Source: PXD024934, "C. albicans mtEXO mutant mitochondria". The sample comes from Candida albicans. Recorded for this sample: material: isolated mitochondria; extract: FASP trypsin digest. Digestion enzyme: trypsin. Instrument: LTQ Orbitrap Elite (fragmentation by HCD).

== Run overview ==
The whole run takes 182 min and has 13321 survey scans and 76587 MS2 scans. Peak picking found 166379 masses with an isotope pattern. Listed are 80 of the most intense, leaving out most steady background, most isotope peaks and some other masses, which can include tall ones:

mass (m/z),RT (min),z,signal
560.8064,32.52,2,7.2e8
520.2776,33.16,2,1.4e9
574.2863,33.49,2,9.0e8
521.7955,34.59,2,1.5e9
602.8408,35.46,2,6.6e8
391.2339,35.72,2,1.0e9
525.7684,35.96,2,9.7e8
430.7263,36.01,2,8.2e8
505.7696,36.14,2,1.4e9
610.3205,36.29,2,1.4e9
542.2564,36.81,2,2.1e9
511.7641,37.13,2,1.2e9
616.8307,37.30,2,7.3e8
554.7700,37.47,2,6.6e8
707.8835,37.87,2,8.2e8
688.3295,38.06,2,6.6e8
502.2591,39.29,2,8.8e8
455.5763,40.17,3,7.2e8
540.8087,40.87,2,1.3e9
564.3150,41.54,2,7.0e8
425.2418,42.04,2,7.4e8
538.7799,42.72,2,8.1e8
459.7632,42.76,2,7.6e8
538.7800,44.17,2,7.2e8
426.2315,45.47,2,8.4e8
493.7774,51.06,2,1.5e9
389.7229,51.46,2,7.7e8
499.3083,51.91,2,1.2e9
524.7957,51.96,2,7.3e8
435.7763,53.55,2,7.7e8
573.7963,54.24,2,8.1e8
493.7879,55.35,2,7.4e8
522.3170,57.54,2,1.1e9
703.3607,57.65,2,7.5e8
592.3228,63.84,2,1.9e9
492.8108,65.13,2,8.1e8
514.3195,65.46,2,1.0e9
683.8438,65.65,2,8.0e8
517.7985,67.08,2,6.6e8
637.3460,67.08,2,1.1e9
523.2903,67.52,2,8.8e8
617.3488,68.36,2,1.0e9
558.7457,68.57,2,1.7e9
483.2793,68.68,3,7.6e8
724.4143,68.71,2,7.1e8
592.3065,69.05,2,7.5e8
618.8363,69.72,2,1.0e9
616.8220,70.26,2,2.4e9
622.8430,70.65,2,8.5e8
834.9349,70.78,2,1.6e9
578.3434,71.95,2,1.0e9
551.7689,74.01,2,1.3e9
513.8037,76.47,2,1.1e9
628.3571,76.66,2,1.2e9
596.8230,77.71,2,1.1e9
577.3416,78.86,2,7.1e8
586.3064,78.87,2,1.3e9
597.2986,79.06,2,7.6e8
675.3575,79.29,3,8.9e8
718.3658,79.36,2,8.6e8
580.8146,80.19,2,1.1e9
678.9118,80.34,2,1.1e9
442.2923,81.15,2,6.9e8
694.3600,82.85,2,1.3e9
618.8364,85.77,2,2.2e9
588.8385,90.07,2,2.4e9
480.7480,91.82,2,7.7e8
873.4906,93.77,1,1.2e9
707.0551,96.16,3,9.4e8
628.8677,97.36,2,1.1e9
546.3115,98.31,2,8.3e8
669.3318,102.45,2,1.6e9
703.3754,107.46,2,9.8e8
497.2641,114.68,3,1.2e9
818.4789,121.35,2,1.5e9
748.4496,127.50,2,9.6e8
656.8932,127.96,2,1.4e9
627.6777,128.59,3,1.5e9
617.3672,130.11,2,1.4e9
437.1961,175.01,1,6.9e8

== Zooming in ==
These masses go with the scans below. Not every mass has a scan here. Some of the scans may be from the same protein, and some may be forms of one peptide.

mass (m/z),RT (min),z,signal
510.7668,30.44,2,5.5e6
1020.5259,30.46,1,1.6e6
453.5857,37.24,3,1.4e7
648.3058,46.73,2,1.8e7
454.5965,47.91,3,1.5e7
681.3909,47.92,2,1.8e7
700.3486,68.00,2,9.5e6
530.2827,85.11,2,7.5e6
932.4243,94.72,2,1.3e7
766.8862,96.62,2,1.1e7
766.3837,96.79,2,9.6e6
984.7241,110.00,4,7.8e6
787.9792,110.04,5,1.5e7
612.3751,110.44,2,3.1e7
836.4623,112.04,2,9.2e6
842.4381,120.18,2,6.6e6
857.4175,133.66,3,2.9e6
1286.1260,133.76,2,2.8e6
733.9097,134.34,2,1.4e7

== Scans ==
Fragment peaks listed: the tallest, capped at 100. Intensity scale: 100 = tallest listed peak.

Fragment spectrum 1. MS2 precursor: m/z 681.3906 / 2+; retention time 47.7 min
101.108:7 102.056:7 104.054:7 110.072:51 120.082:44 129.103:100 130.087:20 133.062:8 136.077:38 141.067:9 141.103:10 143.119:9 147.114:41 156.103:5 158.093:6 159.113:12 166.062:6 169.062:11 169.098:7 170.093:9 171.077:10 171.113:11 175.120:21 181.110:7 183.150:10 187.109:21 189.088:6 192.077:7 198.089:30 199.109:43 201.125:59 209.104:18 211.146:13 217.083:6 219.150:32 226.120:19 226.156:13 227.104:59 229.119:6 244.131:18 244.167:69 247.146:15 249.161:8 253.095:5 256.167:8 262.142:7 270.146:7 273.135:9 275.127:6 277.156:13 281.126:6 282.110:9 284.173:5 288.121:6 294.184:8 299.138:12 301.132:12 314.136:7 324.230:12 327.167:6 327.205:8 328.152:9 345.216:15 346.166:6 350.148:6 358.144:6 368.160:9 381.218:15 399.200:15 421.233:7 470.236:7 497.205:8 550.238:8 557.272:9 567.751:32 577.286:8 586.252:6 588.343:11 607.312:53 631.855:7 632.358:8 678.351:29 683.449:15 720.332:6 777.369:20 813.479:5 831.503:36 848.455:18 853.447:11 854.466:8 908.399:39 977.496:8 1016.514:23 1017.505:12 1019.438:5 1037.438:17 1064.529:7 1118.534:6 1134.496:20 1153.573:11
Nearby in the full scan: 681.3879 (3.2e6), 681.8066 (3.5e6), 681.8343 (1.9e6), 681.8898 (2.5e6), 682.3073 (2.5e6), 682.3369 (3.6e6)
Shortlist:
- VSTDKPILYTPK (confidence 99%)
From: Pyrimidine-specific carbamoyl phosphate synthase-aspartate carbamoyl transferase (URA2, A0A1D8PTD1)
Fragment matches: 129.10 [y1-H2O], 244.17 [y2], 147.11 [y1], 136.08 [imm(Y)], 831.50 [y7], 187.11 [b2], 130.09 [y1-NH3], 345.22 [y3], 226.16 [y2-H2O], 159.11 [a2], 588.34 [y10^2+], 632.36 [y11^2+ isotope], 327.21 [y3-H2O], 270.15 [b3-H2O], 631.86 [y11^2+], 101.11 [imm(K)], 169.10 [b2-H2O]
Probable second peptide in the scan: DIPEMGYSAHDK (2+, m/z 681.81): 229.12 [b2], 262.14 [y2], 399.20 [y3], 470.24 [y4], 557.27 [y5], 720.33 [y6], 908.40 [y8], 1037.44 [y9], 1134.50 [y10]

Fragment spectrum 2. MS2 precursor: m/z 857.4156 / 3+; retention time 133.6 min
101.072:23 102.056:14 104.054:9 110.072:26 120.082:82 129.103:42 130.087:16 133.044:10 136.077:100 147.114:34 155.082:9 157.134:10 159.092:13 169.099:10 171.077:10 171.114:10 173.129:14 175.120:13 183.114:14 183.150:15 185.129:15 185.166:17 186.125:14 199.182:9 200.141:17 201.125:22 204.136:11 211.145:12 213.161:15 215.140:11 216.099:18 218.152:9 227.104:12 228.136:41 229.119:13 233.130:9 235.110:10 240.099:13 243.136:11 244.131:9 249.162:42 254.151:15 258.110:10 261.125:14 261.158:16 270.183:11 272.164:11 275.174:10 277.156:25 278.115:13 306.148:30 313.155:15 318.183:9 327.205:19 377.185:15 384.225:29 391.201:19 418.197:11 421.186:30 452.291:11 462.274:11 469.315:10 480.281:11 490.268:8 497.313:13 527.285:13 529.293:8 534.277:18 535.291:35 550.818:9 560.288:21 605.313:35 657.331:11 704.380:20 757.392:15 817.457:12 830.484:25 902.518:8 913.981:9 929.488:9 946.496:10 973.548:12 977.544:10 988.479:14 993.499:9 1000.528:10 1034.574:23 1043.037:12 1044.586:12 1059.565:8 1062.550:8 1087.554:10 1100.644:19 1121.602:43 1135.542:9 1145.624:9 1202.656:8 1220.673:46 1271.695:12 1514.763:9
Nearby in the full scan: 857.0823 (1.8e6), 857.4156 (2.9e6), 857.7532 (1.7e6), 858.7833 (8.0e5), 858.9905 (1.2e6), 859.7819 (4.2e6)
Shortlist:
- AAYALGGLGSGFADNEEELVALC[Carbamidomethyl]NK selected as M+1 (confidence 75%)
- AAYALGGLGSGFADN[Deamidated]EEELVALC[Carbamidomethyl]NK (confidence 15%)
The extra dalton could be deamidation or an isotope peak.
From: Pyrimidine-specific carbamoyl phosphate synthase-aspartate carbamoyl transferase (URA2, A0A1D8PTD1)
Fragment matches (top candidate): 136.08 [imm(Y)], 120.08 [imm(F)], 129.10 [y1-H2O], 228.14 [int LGG], 605.31 [y5], 147.11 [y1], 421.19 [y3], 306.15 [b3], 704.38 [y6], 534.28 [y4], 130.09 [y1-NH3], 261.16 [y2], 377.19 [b4], 102.06 [imm(E)], 817.46 [y7], 462.27 [a5], 946.50 [y8], 133.04 [imm(C(cam))], 929.49 [y8-NH3], 244.13 [y2-NH3], 490.27 [b5]

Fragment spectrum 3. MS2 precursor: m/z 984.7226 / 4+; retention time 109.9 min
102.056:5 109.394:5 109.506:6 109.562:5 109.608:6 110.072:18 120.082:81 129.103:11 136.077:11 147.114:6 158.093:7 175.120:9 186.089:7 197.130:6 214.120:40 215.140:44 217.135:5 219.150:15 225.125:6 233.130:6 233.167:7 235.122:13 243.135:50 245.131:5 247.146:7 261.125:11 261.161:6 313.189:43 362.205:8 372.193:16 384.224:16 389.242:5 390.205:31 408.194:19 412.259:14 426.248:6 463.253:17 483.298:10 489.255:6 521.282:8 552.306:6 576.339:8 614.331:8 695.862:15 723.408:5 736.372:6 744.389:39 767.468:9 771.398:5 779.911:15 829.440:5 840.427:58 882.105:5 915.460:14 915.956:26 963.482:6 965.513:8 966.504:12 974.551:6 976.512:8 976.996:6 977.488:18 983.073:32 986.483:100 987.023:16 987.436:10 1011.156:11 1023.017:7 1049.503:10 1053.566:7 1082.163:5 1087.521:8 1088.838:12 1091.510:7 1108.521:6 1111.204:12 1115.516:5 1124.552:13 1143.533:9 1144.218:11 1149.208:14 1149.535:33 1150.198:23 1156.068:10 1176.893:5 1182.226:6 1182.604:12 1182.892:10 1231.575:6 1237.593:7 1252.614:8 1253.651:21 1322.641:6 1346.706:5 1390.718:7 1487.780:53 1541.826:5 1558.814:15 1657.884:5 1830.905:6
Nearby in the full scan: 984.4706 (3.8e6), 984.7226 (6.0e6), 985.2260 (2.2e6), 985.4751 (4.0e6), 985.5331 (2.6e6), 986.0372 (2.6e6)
Shortlist:
- ELFVNANDGSNEGIYHESKPFFSVQFHPESTPGPR selected as M+2 (confidence 70%)
- ELFVN[Deamidated]ANDGSNEGIYHESKPFFSVQFHPESTPGPR selected as M+1 (confidence 10%)
- ELFVNAN[Deamidated]DGSNEGIYHESKPFFSVQFHPESTPGPR selected as M+1 (confidence 10%)
- ELFVNANDGSN[Deamidated]EGIYHESKPFFSVQFHPESTPGPR selected as M+1 (confidence 5%)
The extra dalton could be deamidation or an isotope peak.
From: Pyrimidine-specific carbamoyl phosphate synthase-aspartate carbamoyl transferase (URA2, A0A1D8PTD1)
Fragment matches (top candidate): 986.48 [b26^3+], 120.08 [imm(F)], 840.43 [y8], 243.14 [b2], 215.14 [a2], 313.19 [int SKP], 1149.54 [y31^3+ isotope], 390.21 [b3], 915.96 [y16^2+ isotope], 977.49 [y9], 110.07 [imm(H)], 372.19 [y7^2+], 915.46 [y16^2+], 1149.21 [y31^3+], 1124.55 [y10], 1111.20 [y30^3+], 136.08 [imm(Y)], 1011.16 [y27^3+], 1156.07 [y20^2+], 1049.50 [y28^3+], 1143.53 [b11-H2O], 175.12 [y1], 1087.52 [y29^3+], 1252.61 [y11], 614.33 [y6], 362.21 [a3], 1237.59 [y21^2+], 1023.02 [y18^2+], 158.09 [y1-NH3], 1322.64 [y23^2+], 489.26 [y9^2+], 225.13 [b2-H2O], 426.25 [y4], 1182.23 [y32^3+], 102.06 [a1], 882.11 [y23^3+]

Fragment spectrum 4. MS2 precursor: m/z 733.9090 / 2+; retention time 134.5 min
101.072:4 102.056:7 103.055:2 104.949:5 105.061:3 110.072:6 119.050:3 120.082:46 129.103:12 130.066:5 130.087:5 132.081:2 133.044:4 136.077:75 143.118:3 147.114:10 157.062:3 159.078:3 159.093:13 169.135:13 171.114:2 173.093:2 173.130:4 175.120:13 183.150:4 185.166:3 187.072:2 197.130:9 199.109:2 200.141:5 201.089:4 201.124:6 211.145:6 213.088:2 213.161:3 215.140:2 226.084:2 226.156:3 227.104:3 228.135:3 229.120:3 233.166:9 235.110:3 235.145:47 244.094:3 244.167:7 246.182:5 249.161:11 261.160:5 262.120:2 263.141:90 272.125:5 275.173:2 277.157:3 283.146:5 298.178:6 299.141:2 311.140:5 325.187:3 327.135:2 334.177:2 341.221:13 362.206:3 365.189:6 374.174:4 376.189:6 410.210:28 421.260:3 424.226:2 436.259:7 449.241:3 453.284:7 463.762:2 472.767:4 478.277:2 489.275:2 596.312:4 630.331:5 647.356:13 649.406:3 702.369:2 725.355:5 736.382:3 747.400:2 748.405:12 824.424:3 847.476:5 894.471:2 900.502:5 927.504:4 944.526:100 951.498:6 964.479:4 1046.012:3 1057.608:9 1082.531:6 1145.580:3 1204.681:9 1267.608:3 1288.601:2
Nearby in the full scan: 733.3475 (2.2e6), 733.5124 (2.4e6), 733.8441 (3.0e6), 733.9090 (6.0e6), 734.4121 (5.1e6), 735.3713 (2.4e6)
Shortlist:
- VYFLPVTPEFVR (confidence 99%)
From: Pyrimidine-specific carbamoyl phosphate synthase-aspartate carbamoyl transferase (URA2, A0A1D8PTD1)
Fragment matches: 944.53 [y8], 263.14 [b2], 136.08 [imm(Y)], 235.15 [a2], 120.08 [imm(F)], 410.21 [b3], 175.12 [y1], 169.14 [int PV-CO], 647.36 [y5], 748.41 [y6], 1057.61 [y9], 197.13 [int PV], 233.17 [int FL-CO], 1204.68 [y10], 102.06 [imm(E)], 376.19 [int EFV], 298.18 [int PVT], 211.15 [int LP], 201.12 [int VT], 847.48 [y7], 283.15 [int YF-CO], 261.16 [int FL], 311.14 [int YF], 630.33 [y5-NH3], 472.77 [y8^2+], 173.13 [int VT-CO], 183.15 [int LP-CO], 374.17 [int PEF], 927.50 [y8-NH3], 421.26 [y3], 227.10 [int PE], 463.76 [y8-H2O^2+], 199.11 [int TP], 171.11 [int TP-CO], 424.23 [int YFL]

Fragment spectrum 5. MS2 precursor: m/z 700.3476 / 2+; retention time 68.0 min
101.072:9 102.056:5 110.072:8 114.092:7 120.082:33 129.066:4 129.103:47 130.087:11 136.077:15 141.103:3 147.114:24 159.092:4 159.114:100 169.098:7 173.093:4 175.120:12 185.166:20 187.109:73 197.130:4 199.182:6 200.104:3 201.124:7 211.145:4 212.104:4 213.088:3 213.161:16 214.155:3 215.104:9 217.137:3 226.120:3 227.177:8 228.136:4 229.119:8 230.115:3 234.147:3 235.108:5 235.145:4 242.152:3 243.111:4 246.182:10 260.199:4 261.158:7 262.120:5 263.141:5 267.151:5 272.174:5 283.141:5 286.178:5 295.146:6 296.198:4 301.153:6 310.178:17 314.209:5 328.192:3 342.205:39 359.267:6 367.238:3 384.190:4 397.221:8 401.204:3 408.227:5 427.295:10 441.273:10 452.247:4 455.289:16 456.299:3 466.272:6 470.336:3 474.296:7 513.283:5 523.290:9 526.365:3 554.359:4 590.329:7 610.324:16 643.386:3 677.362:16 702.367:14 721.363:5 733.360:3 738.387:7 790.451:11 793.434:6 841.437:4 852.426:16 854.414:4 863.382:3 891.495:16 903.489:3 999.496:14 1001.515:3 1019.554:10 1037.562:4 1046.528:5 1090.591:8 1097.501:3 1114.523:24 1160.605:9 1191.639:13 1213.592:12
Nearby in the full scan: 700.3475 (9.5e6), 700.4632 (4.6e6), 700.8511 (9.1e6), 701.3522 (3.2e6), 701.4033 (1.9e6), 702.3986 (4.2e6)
Shortlist:
- SVVDFNQSGGVYK (confidence 99%)
From: Pyrimidine-specific carbamoyl phosphate synthase-aspartate carbamoyl transferase (URA2, A0A1D8PTD1)
Fragment matches: 159.11 [a2], 187.11 [b2], 129.10 [y1-H2O], 120.08 [imm(F)], 1114.52 [y10], 147.11 [y1], 310.18 [y2], 610.32 [y6], 852.43 [y8], 136.08 [imm(Y)], 999.50 [y9], 1213.59 [y11], 130.09 [y1-NH3], 215.10 [int VD], 101.07 [imm(Q)], 523.29 [y5], 738.39 [y7], 169.10 [b2-H2O], 301.15 [int SGGV], 466.27 [y4], 263.14 [int VY], 262.12 [int FN], 286.18 [b3], 243.11 [int NQ], 235.15 [int VY-CO], 401.20 [b4], 1097.50 [y10-NH3]

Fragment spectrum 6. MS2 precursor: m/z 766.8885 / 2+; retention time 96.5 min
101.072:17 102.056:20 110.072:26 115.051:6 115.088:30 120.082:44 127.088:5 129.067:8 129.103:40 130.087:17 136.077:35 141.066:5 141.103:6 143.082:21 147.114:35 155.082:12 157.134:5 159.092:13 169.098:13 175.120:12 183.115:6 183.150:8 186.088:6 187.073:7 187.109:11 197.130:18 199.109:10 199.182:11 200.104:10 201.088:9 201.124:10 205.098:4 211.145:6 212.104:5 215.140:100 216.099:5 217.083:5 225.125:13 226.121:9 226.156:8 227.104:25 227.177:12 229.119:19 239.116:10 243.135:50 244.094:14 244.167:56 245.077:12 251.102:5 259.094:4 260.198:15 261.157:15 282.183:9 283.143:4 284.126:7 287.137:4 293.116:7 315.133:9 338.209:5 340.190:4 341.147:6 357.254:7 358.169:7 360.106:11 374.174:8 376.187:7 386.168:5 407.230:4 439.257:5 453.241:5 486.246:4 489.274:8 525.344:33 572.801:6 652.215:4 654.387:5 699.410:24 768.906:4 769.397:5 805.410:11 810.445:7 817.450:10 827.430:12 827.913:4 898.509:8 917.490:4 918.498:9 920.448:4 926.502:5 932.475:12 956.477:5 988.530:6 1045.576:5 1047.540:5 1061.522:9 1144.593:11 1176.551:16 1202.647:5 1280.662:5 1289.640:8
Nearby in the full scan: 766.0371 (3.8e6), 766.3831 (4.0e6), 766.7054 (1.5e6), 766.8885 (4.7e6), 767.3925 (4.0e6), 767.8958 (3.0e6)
Shortlist:
- ELLDEDYEPALPK selected as M+1 (confidence 99%)
From: Pyrimidine-specific carbamoyl phosphate synthase-aspartate carbamoyl transferase (URA2, A0A1D8PTD1)
Fragment matches: 215.14 [a2], 244.17 [y2], 243.14 [b2], 129.10 [y1-H2O], 136.08 [imm(Y)], 147.11 [y1], 525.34 [y5], 102.06 [a1], 130.09 [y1-NH3], 1176.55 [y10], 225.13 [b2-H2O], 932.48 [y8], 360.11 [int DED], 817.45 [y7], 1061.52 [y9], 282.18 [int PAL], 1289.64 [y11], 226.16 [y2-H2O], 357.25 [y3], 654.39 [y6], 453.24 [b4-H2O], 338.21 [b3-H2O]

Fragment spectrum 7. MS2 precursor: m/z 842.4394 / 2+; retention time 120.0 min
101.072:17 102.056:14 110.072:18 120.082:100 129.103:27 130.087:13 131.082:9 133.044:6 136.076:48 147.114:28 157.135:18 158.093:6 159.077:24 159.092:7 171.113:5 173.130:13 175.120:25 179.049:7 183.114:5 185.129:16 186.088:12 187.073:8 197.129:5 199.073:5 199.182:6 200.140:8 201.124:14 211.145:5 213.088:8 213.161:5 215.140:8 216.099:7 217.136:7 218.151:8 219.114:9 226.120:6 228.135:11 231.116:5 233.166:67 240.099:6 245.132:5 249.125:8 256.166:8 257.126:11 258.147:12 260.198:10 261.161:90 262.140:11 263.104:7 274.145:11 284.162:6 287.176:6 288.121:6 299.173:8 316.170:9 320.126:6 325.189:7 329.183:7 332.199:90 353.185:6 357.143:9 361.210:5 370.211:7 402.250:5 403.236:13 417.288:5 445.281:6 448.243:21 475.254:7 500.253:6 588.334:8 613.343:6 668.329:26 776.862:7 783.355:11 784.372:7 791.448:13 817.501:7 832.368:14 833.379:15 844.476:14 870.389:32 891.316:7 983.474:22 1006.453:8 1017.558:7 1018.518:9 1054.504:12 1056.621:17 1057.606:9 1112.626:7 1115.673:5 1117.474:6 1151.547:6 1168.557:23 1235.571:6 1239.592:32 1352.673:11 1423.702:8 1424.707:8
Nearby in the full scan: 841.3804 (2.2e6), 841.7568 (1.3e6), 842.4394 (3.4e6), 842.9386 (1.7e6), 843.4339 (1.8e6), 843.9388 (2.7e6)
Shortlist:
- LFAIANALSDGYSVDK (confidence 99%)
From: Pyrimidine-specific carbamoyl phosphate synthase-aspartate carbamoyl transferase (URA2, A0A1D8PTD1)
Fragment matches: 120.08 [imm(F)], 332.20 [b3], 261.16 [b2], 233.17 [a2], 136.08 [imm(Y)], 870.39 [y8], 1239.59 [y12], 147.11 [y1], 129.10 [y1-H2O], 668.33 [y6], 1168.56 [y11], 983.47 [y9], 448.24 [y4], 157.14 [int AI-CO], 185.13 [int AI], 201.12 [int LS], 403.24 [int FAIA], 130.09 [y1-NH3], 173.13 [int LS-CO], 1054.50 [y10], 186.09 [int AN], 262.14 [y2], 257.13 [int ANA], 783.36 [y7], 1352.67 [y13], 219.11 [int FA], 256.17 [int AIA], 1424.71 [y14 isotope], 299.17 [int IAN], 1423.70 [y14], 370.21 [int AIAN], 445.28 [b4], 158.09 [int AN-CO], 613.34 [b6-NH3], 361.21 [y3], 183.11 [int LS-H2O], 417.29 [a4]

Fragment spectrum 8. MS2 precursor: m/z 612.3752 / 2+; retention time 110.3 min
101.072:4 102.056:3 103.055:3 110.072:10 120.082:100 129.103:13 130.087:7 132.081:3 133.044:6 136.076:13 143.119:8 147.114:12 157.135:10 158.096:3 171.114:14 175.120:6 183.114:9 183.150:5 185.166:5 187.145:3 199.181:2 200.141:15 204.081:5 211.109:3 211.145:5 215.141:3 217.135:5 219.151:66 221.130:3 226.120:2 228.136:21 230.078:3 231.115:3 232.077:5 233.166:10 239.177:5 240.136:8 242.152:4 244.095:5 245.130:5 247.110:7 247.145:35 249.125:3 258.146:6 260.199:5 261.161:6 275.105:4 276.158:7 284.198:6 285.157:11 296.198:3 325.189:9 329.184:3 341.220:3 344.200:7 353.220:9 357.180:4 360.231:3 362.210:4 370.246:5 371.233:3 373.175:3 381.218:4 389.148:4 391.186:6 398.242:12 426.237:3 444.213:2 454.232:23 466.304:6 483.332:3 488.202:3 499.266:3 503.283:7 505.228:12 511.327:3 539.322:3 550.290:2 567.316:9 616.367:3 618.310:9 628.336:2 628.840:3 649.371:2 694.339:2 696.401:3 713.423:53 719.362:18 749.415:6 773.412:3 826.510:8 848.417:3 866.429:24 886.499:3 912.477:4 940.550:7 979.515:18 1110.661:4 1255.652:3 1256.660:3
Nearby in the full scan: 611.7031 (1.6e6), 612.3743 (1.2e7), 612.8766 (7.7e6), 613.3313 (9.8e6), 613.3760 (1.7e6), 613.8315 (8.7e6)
Shortlist:
- LGLNIPLNEIK (confidence 99%)
From: Pyrimidine-specific carbamoyl phosphate synthase-aspartate carbamoyl transferase (URA2, A0A1D8PTD1)
Fragment matches: 713.42 [y6], 171.11 [b2], 129.10 [y1-H2O], 147.11 [y1], 398.24 [b4], 826.51 [y7], 143.12 [a2], 503.28 [y4], 130.09 [y1-NH3], 940.55 [y8], 284.20 [b3], 260.20 [y2], 370.25 [a4], 381.22 [b4-NH3], 1110.66 [y10], 102.06 [imm(E)], 696.40 [y6-NH3], 616.37 [y5], 483.33 [a5], 511.33 [b5], 371.23 [y3-H2O]
Probable second peptide in the scan: FVIFTLNDEK (2+, m/z 613.33): 247.15 [b2], 276.16 [y2], 360.23 [b3], 391.19 [y3], 505.23 [y4], 618.31 [y5], 719.36 [y6], 866.43 [y7], 979.52 [y8]

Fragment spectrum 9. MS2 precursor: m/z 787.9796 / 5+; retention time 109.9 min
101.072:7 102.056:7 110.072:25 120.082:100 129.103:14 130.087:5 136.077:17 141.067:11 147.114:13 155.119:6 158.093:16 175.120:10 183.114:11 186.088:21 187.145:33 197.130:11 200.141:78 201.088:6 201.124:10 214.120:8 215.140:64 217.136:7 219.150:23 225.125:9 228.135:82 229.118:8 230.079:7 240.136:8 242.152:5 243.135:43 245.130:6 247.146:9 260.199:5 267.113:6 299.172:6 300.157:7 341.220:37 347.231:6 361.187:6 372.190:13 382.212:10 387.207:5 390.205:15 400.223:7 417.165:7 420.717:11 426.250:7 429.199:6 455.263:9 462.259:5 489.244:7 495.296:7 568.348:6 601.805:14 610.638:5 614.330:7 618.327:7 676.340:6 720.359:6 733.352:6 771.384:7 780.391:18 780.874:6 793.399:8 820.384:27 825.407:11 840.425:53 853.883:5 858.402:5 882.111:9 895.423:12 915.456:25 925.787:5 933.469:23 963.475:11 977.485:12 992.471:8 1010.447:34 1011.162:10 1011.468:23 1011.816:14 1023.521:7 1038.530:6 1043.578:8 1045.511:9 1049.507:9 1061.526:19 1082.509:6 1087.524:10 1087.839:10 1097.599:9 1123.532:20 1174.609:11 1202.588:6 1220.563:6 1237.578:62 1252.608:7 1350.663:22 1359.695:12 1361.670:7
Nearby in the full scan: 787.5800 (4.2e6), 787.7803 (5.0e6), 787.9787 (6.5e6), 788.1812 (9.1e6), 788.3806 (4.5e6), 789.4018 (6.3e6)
Shortlist:
- ELFVNANDGSNEGIYHESKPFFSVQFHPESTPGPR selected as M+2 (confidence 70%)
- ELFVN[Deamidated]ANDGSNEGIYHESKPFFSVQFHPESTPGPR selected as M+1 (confidence 10%)
- ELFVNAN[Deamidated]DGSNEGIYHESKPFFSVQFHPESTPGPR selected as M+1 (confidence 10%)
- ELFVNANDGSN[Deamidated]EGIYHESKPFFSVQFHPESTPGPR selected as M+1 (confidence 5%)
The extra dalton could be deamidation or an isotope peak.
From: Pyrimidine-specific carbamoyl phosphate synthase-aspartate carbamoyl transferase (URA2, A0A1D8PTD1)
Fragment matches (top candidate): 120.08 [imm(F)], 215.14 [a2], 840.43 [y8], 243.14 [b2], 110.07 [imm(H)], 915.46 [y16^2+], 136.08 [imm(Y)], 158.09 [y1-NH3], 390.21 [b3], 372.19 [y7^2+], 977.49 [y9], 825.41 [y21^3+], 420.72 [y8^2+], 1011.16 [y27^3+], 175.12 [y1], 882.11 [y23^3+], 1049.51 [y28^3+], 225.13 [b2-H2O], 793.40 [y14^2+], 300.16 [int EGI], 771.38 [b7-NH3], 614.33 [y6], 426.25 [y4], 1252.61 [y11], 101.07 [imm(Q)], 102.06 [a1], 489.24 [y9^2+], 361.19 [int FVN], 676.34 [y12^2+], 610.64 [y16^3+]

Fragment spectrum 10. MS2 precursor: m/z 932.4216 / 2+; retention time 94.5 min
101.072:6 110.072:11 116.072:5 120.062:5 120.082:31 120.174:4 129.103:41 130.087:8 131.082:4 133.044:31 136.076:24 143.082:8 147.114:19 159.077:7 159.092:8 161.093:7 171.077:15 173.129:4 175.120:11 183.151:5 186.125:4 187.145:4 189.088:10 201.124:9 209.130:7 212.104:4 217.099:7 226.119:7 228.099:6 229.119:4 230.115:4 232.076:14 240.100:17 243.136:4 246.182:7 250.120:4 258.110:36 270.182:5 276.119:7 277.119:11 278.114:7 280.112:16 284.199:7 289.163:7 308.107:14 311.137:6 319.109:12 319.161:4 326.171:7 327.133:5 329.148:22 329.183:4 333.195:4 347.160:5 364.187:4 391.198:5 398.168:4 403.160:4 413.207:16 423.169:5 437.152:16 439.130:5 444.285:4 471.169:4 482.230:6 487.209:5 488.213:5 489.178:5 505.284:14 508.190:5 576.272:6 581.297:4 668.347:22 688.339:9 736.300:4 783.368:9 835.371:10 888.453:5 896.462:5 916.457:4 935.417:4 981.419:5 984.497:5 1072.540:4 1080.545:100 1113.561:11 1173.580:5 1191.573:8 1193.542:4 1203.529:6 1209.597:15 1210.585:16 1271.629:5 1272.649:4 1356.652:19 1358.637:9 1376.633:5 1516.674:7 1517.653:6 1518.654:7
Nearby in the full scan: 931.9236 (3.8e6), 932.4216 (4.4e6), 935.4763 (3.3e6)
Shortlist:
- STSAC[Carbamidomethyl]FEPSLDYC[Carbamidomethyl]VVK selected as M+1 (confidence 99%)
From: Pyrimidine-specific carbamoyl phosphate synthase-aspartate carbamoyl transferase (URA2, A0A1D8PTD1)
Fragment matches: 1080.55 [y9], 129.10 [y1-H2O], 258.11 [b3-H2O], 120.08 [imm(F)], 133.04 [imm(C(cam))], 136.08 [imm(Y)], 329.15 [b4-H2O], 668.35 [y5], 147.11 [y1], 1356.65 [y11], 280.11 [int C[Carbamidomethyl]F-CO], 413.21 [int PSLD], 437.15 [int C[Carbamidomethyl]FE], 1209.60 [y10], 171.08 [b2-H2O], 505.28 [y4], 308.11 [int C[Carbamidomethyl]F], 232.08 [int AC[Carbamidomethyl]], 319.11 [int SAC[Carbamidomethyl]], 277.12 [int FE], 189.09 [b2], 201.12 [int SL], 783.37 [y6], 1191.57 [y10-H2O], 130.09 [y1-NH3], 161.09 [a2], 246.18 [y2], 276.12 [b3], 1516.67 [y12], 159.08 [int SA], 576.27 [int PSLDY], 489.18 [b5-H2O], 508.19 [int AC[Carbamidomethyl]FE], 439.13 [int DYC[Carbamidomethyl]], 896.46 [y7], 423.17 [int YC[Carbamidomethyl]V], 347.16 [b4], 173.13 [int SL-CO], 131.08 [int SA-CO], 229.12 [int LD], 319.16 [a4], 736.30 [int PSLDYC[Carbamidomethyl]]

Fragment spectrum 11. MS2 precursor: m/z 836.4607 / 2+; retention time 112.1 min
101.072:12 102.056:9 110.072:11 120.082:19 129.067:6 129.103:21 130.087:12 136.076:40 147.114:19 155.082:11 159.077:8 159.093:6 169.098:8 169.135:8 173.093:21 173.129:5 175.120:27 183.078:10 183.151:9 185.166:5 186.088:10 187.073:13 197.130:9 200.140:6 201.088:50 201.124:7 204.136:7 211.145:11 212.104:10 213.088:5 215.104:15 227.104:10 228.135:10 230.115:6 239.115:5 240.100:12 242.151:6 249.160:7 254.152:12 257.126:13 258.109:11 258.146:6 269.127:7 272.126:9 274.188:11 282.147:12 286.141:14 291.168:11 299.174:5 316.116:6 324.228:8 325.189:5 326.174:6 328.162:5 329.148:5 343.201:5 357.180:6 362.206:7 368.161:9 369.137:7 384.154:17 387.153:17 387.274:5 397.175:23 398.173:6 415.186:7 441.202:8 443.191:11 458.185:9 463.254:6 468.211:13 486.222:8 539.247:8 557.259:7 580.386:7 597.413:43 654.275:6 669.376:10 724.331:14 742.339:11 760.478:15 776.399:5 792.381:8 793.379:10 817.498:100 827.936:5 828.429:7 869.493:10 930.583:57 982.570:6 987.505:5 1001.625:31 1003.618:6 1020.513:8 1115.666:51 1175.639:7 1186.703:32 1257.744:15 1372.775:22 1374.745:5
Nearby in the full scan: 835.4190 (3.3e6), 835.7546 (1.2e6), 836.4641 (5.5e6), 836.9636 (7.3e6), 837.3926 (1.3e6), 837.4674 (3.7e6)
Shortlist:
- EAVDAANAIGYPLIVR (confidence 99%)
From: Pyrimidine-specific carbamoyl phosphate synthase-aspartate carbamoyl transferase (URA2, A0A1D8PTD1)
Fragment matches: 817.50 [y7], 930.58 [y8], 1115.67 [y10], 201.09 [b2], 597.41 [y5], 136.08 [imm(Y)], 1186.70 [y11], 1001.63 [y9], 175.12 [y1], 397.18 [b4-H2O], 1372.78 [y13], 173.09 [a2], 760.48 [y6], 215.10 [int VD], 1257.74 [y12], 286.14 [int AVD], 724.33 [b8-H2O], 257.13 [int AAN], 187.07 [int DA], 468.21 [b5-H2O], 282.15 [b3-H2O], 742.34 [b8], 274.19 [y2], 211.15 [int PL], 258.11 [int DAA], 183.08 [b2-H2O], 186.09 [int AN], 183.15 [int PL-CO], 102.06 [a1], 539.25 [b6-H2O], 486.22 [b5], 324.23 [int PLI], 159.08 [int DA-CO], 415.19 [b4], 557.26 [b6], 580.39 [y5-NH3], 654.28 [b7-NH3], 357.18 [int AVDA], 242.15 [int AIG], 328.16 [int AANA], 387.27 [y3], 299.17 [int NAI]

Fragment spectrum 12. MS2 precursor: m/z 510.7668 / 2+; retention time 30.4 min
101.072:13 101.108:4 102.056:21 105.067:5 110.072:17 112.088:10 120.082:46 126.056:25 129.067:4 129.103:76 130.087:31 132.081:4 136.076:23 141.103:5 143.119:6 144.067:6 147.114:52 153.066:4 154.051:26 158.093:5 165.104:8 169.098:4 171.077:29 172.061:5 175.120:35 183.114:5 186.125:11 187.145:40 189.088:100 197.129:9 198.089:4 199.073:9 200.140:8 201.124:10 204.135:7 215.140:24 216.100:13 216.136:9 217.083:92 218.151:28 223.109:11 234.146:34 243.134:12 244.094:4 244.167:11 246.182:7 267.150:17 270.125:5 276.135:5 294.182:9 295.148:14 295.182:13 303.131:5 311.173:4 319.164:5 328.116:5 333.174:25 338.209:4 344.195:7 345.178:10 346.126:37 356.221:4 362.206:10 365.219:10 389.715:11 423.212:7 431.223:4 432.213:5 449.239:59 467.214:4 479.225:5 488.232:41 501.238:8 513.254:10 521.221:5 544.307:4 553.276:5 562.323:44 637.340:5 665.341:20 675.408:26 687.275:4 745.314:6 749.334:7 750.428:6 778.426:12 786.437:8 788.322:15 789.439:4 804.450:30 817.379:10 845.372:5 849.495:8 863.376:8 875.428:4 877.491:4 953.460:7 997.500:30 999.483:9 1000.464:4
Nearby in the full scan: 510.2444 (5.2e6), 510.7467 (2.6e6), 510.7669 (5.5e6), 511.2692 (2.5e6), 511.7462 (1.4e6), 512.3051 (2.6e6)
Shortlist:
- SEEIISQSK (confidence 99%)
From: Pyrimidine-specific carbamoyl phosphate synthase-aspartate carbamoyl transferase (URA2, A0A1D8PTD1)
Fragment matches: 189.09 [a2], 217.08 [b2], 129.10 [y1-H2O], 449.24 [y4], 147.11 [y1], 562.32 [y5], 346.13 [b3], 234.15 [y2], 130.09 [y1-NH3], 804.45 [y7], 675.41 [y6], 102.06 [imm(E)], 101.07 [imm(Q)], 362.21 [y3], 345.18 [y3-NH3], 216.14 [y2-H2O], 199.07 [b2-H2O], 786.44 [y7-H2O], 344.20 [y3-H2O], 303.13 [int SQS], 432.21 [y4-NH3], 328.12 [b3-H2O], 101.11 [imm(K)], 431.22 [y4-H2O], 338.21 [y6^2+], 356.22 [int EII], 544.31 [y5-H2O]

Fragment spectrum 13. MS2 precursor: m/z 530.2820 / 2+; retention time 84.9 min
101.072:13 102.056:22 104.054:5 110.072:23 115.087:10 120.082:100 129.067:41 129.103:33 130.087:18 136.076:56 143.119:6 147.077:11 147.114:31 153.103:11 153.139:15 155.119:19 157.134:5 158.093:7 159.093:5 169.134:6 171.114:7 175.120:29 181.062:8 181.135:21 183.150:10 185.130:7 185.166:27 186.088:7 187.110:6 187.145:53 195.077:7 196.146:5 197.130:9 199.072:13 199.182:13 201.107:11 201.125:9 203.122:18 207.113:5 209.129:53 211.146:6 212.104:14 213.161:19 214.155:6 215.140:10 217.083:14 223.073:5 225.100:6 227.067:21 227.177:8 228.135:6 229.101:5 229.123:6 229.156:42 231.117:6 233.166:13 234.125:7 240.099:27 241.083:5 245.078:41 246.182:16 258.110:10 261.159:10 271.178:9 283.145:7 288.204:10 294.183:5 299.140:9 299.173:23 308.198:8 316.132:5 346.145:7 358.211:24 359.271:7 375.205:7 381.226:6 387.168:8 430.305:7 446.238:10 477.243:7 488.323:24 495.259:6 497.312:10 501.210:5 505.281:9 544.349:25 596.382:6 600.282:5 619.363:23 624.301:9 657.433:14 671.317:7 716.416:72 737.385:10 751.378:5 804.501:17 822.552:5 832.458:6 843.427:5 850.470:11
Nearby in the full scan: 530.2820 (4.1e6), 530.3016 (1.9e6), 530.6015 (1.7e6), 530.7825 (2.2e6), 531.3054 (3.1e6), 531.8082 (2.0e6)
Shortlist:
- EDVPMSILR (confidence 99%)
From: Pyrimidine-specific carbamoyl phosphate synthase-aspartate carbamoyl transferase (URA2, A0A1D8PTD1)
Fragment matches: 716.42 [y6], 245.08 [b2], 175.12 [y1], 488.32 [y4], 619.36 [y5], 102.06 [a1], 227.07 [b2-H2O], 217.08 [a2], 288.20 [y2], 271.18 [y2-NH3], 158.09 [y1-NH3], 104.05 [imm(M)]

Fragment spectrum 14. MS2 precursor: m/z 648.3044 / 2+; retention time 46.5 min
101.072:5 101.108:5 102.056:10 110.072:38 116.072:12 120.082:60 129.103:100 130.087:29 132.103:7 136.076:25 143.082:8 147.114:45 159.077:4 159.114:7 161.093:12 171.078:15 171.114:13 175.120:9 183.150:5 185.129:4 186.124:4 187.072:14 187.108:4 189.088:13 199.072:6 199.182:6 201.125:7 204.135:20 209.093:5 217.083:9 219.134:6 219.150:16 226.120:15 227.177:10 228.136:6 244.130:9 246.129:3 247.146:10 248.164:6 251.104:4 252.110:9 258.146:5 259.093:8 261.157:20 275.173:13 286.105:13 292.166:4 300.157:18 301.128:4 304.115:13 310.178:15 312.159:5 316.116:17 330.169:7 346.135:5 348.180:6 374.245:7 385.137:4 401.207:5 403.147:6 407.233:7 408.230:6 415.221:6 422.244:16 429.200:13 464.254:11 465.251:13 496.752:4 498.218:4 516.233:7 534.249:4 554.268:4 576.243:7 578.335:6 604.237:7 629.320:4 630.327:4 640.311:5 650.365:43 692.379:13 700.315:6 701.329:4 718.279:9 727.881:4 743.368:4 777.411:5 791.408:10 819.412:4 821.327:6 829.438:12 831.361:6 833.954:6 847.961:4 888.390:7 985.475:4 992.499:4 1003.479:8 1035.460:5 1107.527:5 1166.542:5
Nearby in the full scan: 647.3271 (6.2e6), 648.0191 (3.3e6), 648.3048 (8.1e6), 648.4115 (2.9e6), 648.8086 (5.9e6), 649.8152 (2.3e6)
Shortlist:
- STDYHNLGFNK (confidence 90%)
From: Pyrimidine-specific carbamoyl phosphate synthase-aspartate carbamoyl transferase (URA2, A0A1D8PTD1)
Fragment matches: 129.10 [y1-H2O], 120.08 [imm(F)], 147.11 [y1], 110.07 [imm(H)], 130.09 [y1-NH3], 136.08 [imm(Y)], 261.16 [y2], 171.08 [b2-H2O], 286.11 [b3-H2O], 189.09 [b2], 465.25 [y4], 304.12 [b3], 692.38 [y6], 829.44 [y7], 161.09 [a2], 718.28 [b6], 244.13 [y2-NH3], 604.24 [b5], 576.24 [a5], 888.39 [b8], 578.34 [y5], 415.22 [y7^2+], 408.23 [y3], 831.36 [b7], 101.11 [imm(K)], 1035.46 [b9], 1107.53 [y9], 554.27 [y9^2+], 496.75 [y8^2+], 992.50 [y8]

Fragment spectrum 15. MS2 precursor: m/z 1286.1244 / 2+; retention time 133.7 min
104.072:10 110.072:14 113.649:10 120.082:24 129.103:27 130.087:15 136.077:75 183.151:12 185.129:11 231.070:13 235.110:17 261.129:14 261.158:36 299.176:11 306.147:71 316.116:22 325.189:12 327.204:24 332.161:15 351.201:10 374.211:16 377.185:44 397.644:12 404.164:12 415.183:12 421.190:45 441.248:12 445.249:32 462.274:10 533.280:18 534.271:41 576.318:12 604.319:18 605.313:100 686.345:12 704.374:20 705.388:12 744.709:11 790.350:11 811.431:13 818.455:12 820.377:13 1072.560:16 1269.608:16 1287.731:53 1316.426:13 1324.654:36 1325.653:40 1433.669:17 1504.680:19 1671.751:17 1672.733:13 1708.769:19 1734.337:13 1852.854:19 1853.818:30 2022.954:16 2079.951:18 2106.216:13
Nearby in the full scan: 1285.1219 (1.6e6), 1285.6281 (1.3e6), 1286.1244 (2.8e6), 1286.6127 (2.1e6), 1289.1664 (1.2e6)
Shortlist:
- AAYALGGLGSGFADNEEELVALC[Carbamidomethyl]NK selected as M+2 (confidence 99%)
From: Pyrimidine-specific carbamoyl phosphate synthase-aspartate carbamoyl transferase (URA2, A0A1D8PTD1)
Fragment matches: 605.31 [y5], 136.08 [imm(Y)], 306.15 [b3], 421.19 [y3], 377.19 [b4], 534.27 [y4], 261.16 [y2], 129.10 [y1-H2O], 120.08 [imm(F)], 704.37 [y6], 1852.85 [y17], 604.32 [b7], 2079.95 [y20], 235.11 [int AY], 1433.67 [y12], 2022.95 [y19], 130.09 [y1-NH3], 404.16 [y3-NH3], 576.32 [a7], 185.13 [int AL], 299.18 [int ALGG]

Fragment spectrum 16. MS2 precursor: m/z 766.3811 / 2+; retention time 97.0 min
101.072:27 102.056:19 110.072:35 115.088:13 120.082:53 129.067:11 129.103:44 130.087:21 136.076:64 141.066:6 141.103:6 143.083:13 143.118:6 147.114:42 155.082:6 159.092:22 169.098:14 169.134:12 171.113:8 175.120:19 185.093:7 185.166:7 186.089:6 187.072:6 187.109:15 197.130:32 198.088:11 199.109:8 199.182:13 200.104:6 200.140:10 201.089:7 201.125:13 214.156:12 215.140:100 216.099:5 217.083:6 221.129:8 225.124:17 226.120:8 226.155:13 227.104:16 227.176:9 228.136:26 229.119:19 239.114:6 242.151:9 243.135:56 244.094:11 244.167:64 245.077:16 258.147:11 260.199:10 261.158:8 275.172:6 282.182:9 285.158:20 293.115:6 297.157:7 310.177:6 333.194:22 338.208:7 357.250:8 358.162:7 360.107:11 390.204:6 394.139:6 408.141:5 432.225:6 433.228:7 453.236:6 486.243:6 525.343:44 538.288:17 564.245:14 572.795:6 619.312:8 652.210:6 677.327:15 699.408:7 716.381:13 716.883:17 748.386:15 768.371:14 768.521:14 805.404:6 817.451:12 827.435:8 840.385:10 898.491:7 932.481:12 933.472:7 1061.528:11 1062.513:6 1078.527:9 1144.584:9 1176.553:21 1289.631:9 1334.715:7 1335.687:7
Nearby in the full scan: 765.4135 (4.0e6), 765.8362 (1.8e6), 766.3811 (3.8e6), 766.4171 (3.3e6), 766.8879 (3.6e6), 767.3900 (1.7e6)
Shortlist:
- ELLDEDYEPALPK (confidence 99%)
From: Pyrimidine-specific carbamoyl phosphate synthase-aspartate carbamoyl transferase (URA2, A0A1D8PTD1)
Fragment matches: 215.14 [a2], 244.17 [y2], 136.08 [imm(Y)], 243.14 [b2], 525.34 [y5], 129.10 [y1-H2O], 147.11 [y1], 130.09 [y1-NH3], 1176.55 [y10], 102.06 [a1], 225.12 [b2-H2O], 226.16 [y2-H2O], 932.48 [y8], 817.45 [y7], 360.11 [int DED], 1061.53 [y9], 1289.63 [y11], 282.18 [int PAL], 357.25 [y3], 358.16 [int LDE], 338.21 [b3-H2O], 453.24 [b4-H2O], 408.14 [int EDY]

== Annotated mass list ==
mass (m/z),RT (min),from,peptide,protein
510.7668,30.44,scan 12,SEEIISQSK,URA2
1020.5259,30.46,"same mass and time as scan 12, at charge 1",SEEIISQSK,URA2
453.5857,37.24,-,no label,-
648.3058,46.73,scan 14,STDYHNLGFNK,URA2
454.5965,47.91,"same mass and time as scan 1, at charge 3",VSTDKPILYTPK,URA2
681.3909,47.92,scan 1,VSTDKPILYTPK,URA2
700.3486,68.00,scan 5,SVVDFNQSGGVYK,URA2
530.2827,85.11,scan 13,EDVPMSILR,URA2
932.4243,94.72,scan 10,STSAC[Carbamidomethyl]FEPSLDYC[Carbamidomethyl]VVK selected as M+1,URA2
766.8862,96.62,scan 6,ELLDEDYEPALPK selected as M+1,URA2
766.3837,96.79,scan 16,ELLDEDYEPALPK,URA2
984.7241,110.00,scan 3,ELFVNANDGSNEGIYHESKPFFSVQFHPESTPGPR selected as M+2 (uncertain),URA2
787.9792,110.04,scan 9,ELFVNANDGSNEGIYHESKPFFSVQFHPESTPGPR selected as M+2 (uncertain),URA2
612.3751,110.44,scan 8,LGLNIPLNEIK,URA2
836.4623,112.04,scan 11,EAVDAANAIGYPLIVR,URA2
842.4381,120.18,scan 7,LFAIANALSDGYSVDK,URA2
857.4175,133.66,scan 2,AAYALGGLGSGFADNEEELVALC[Carbamidomethyl]NK selected as M+1 (uncertain),URA2
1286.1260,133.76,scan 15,AAYALGGLGSGFADNEEELVALC[Carbamidomethyl]NK selected as M+2,URA2
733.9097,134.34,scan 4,VYFLPVTPEFVR,URA2

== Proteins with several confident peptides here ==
- Scans 1, 2, 3, 4, 5, 6, 7, 8, 9, 10, 11, 12, 13, 14, 15 and 16: 13 peptides of Pyrimidine-specific carbamoyl phosphate synthase-aspartate carbamoyl transferase (URA2, A0A1D8PTD1). These scans cover residues 84-96, 169-177, 204-215, 363-397, 409-421, 499-510, 587-627, 756-766, 772-787, 830-840, 861-876 and 908-916 of its 2216 residues.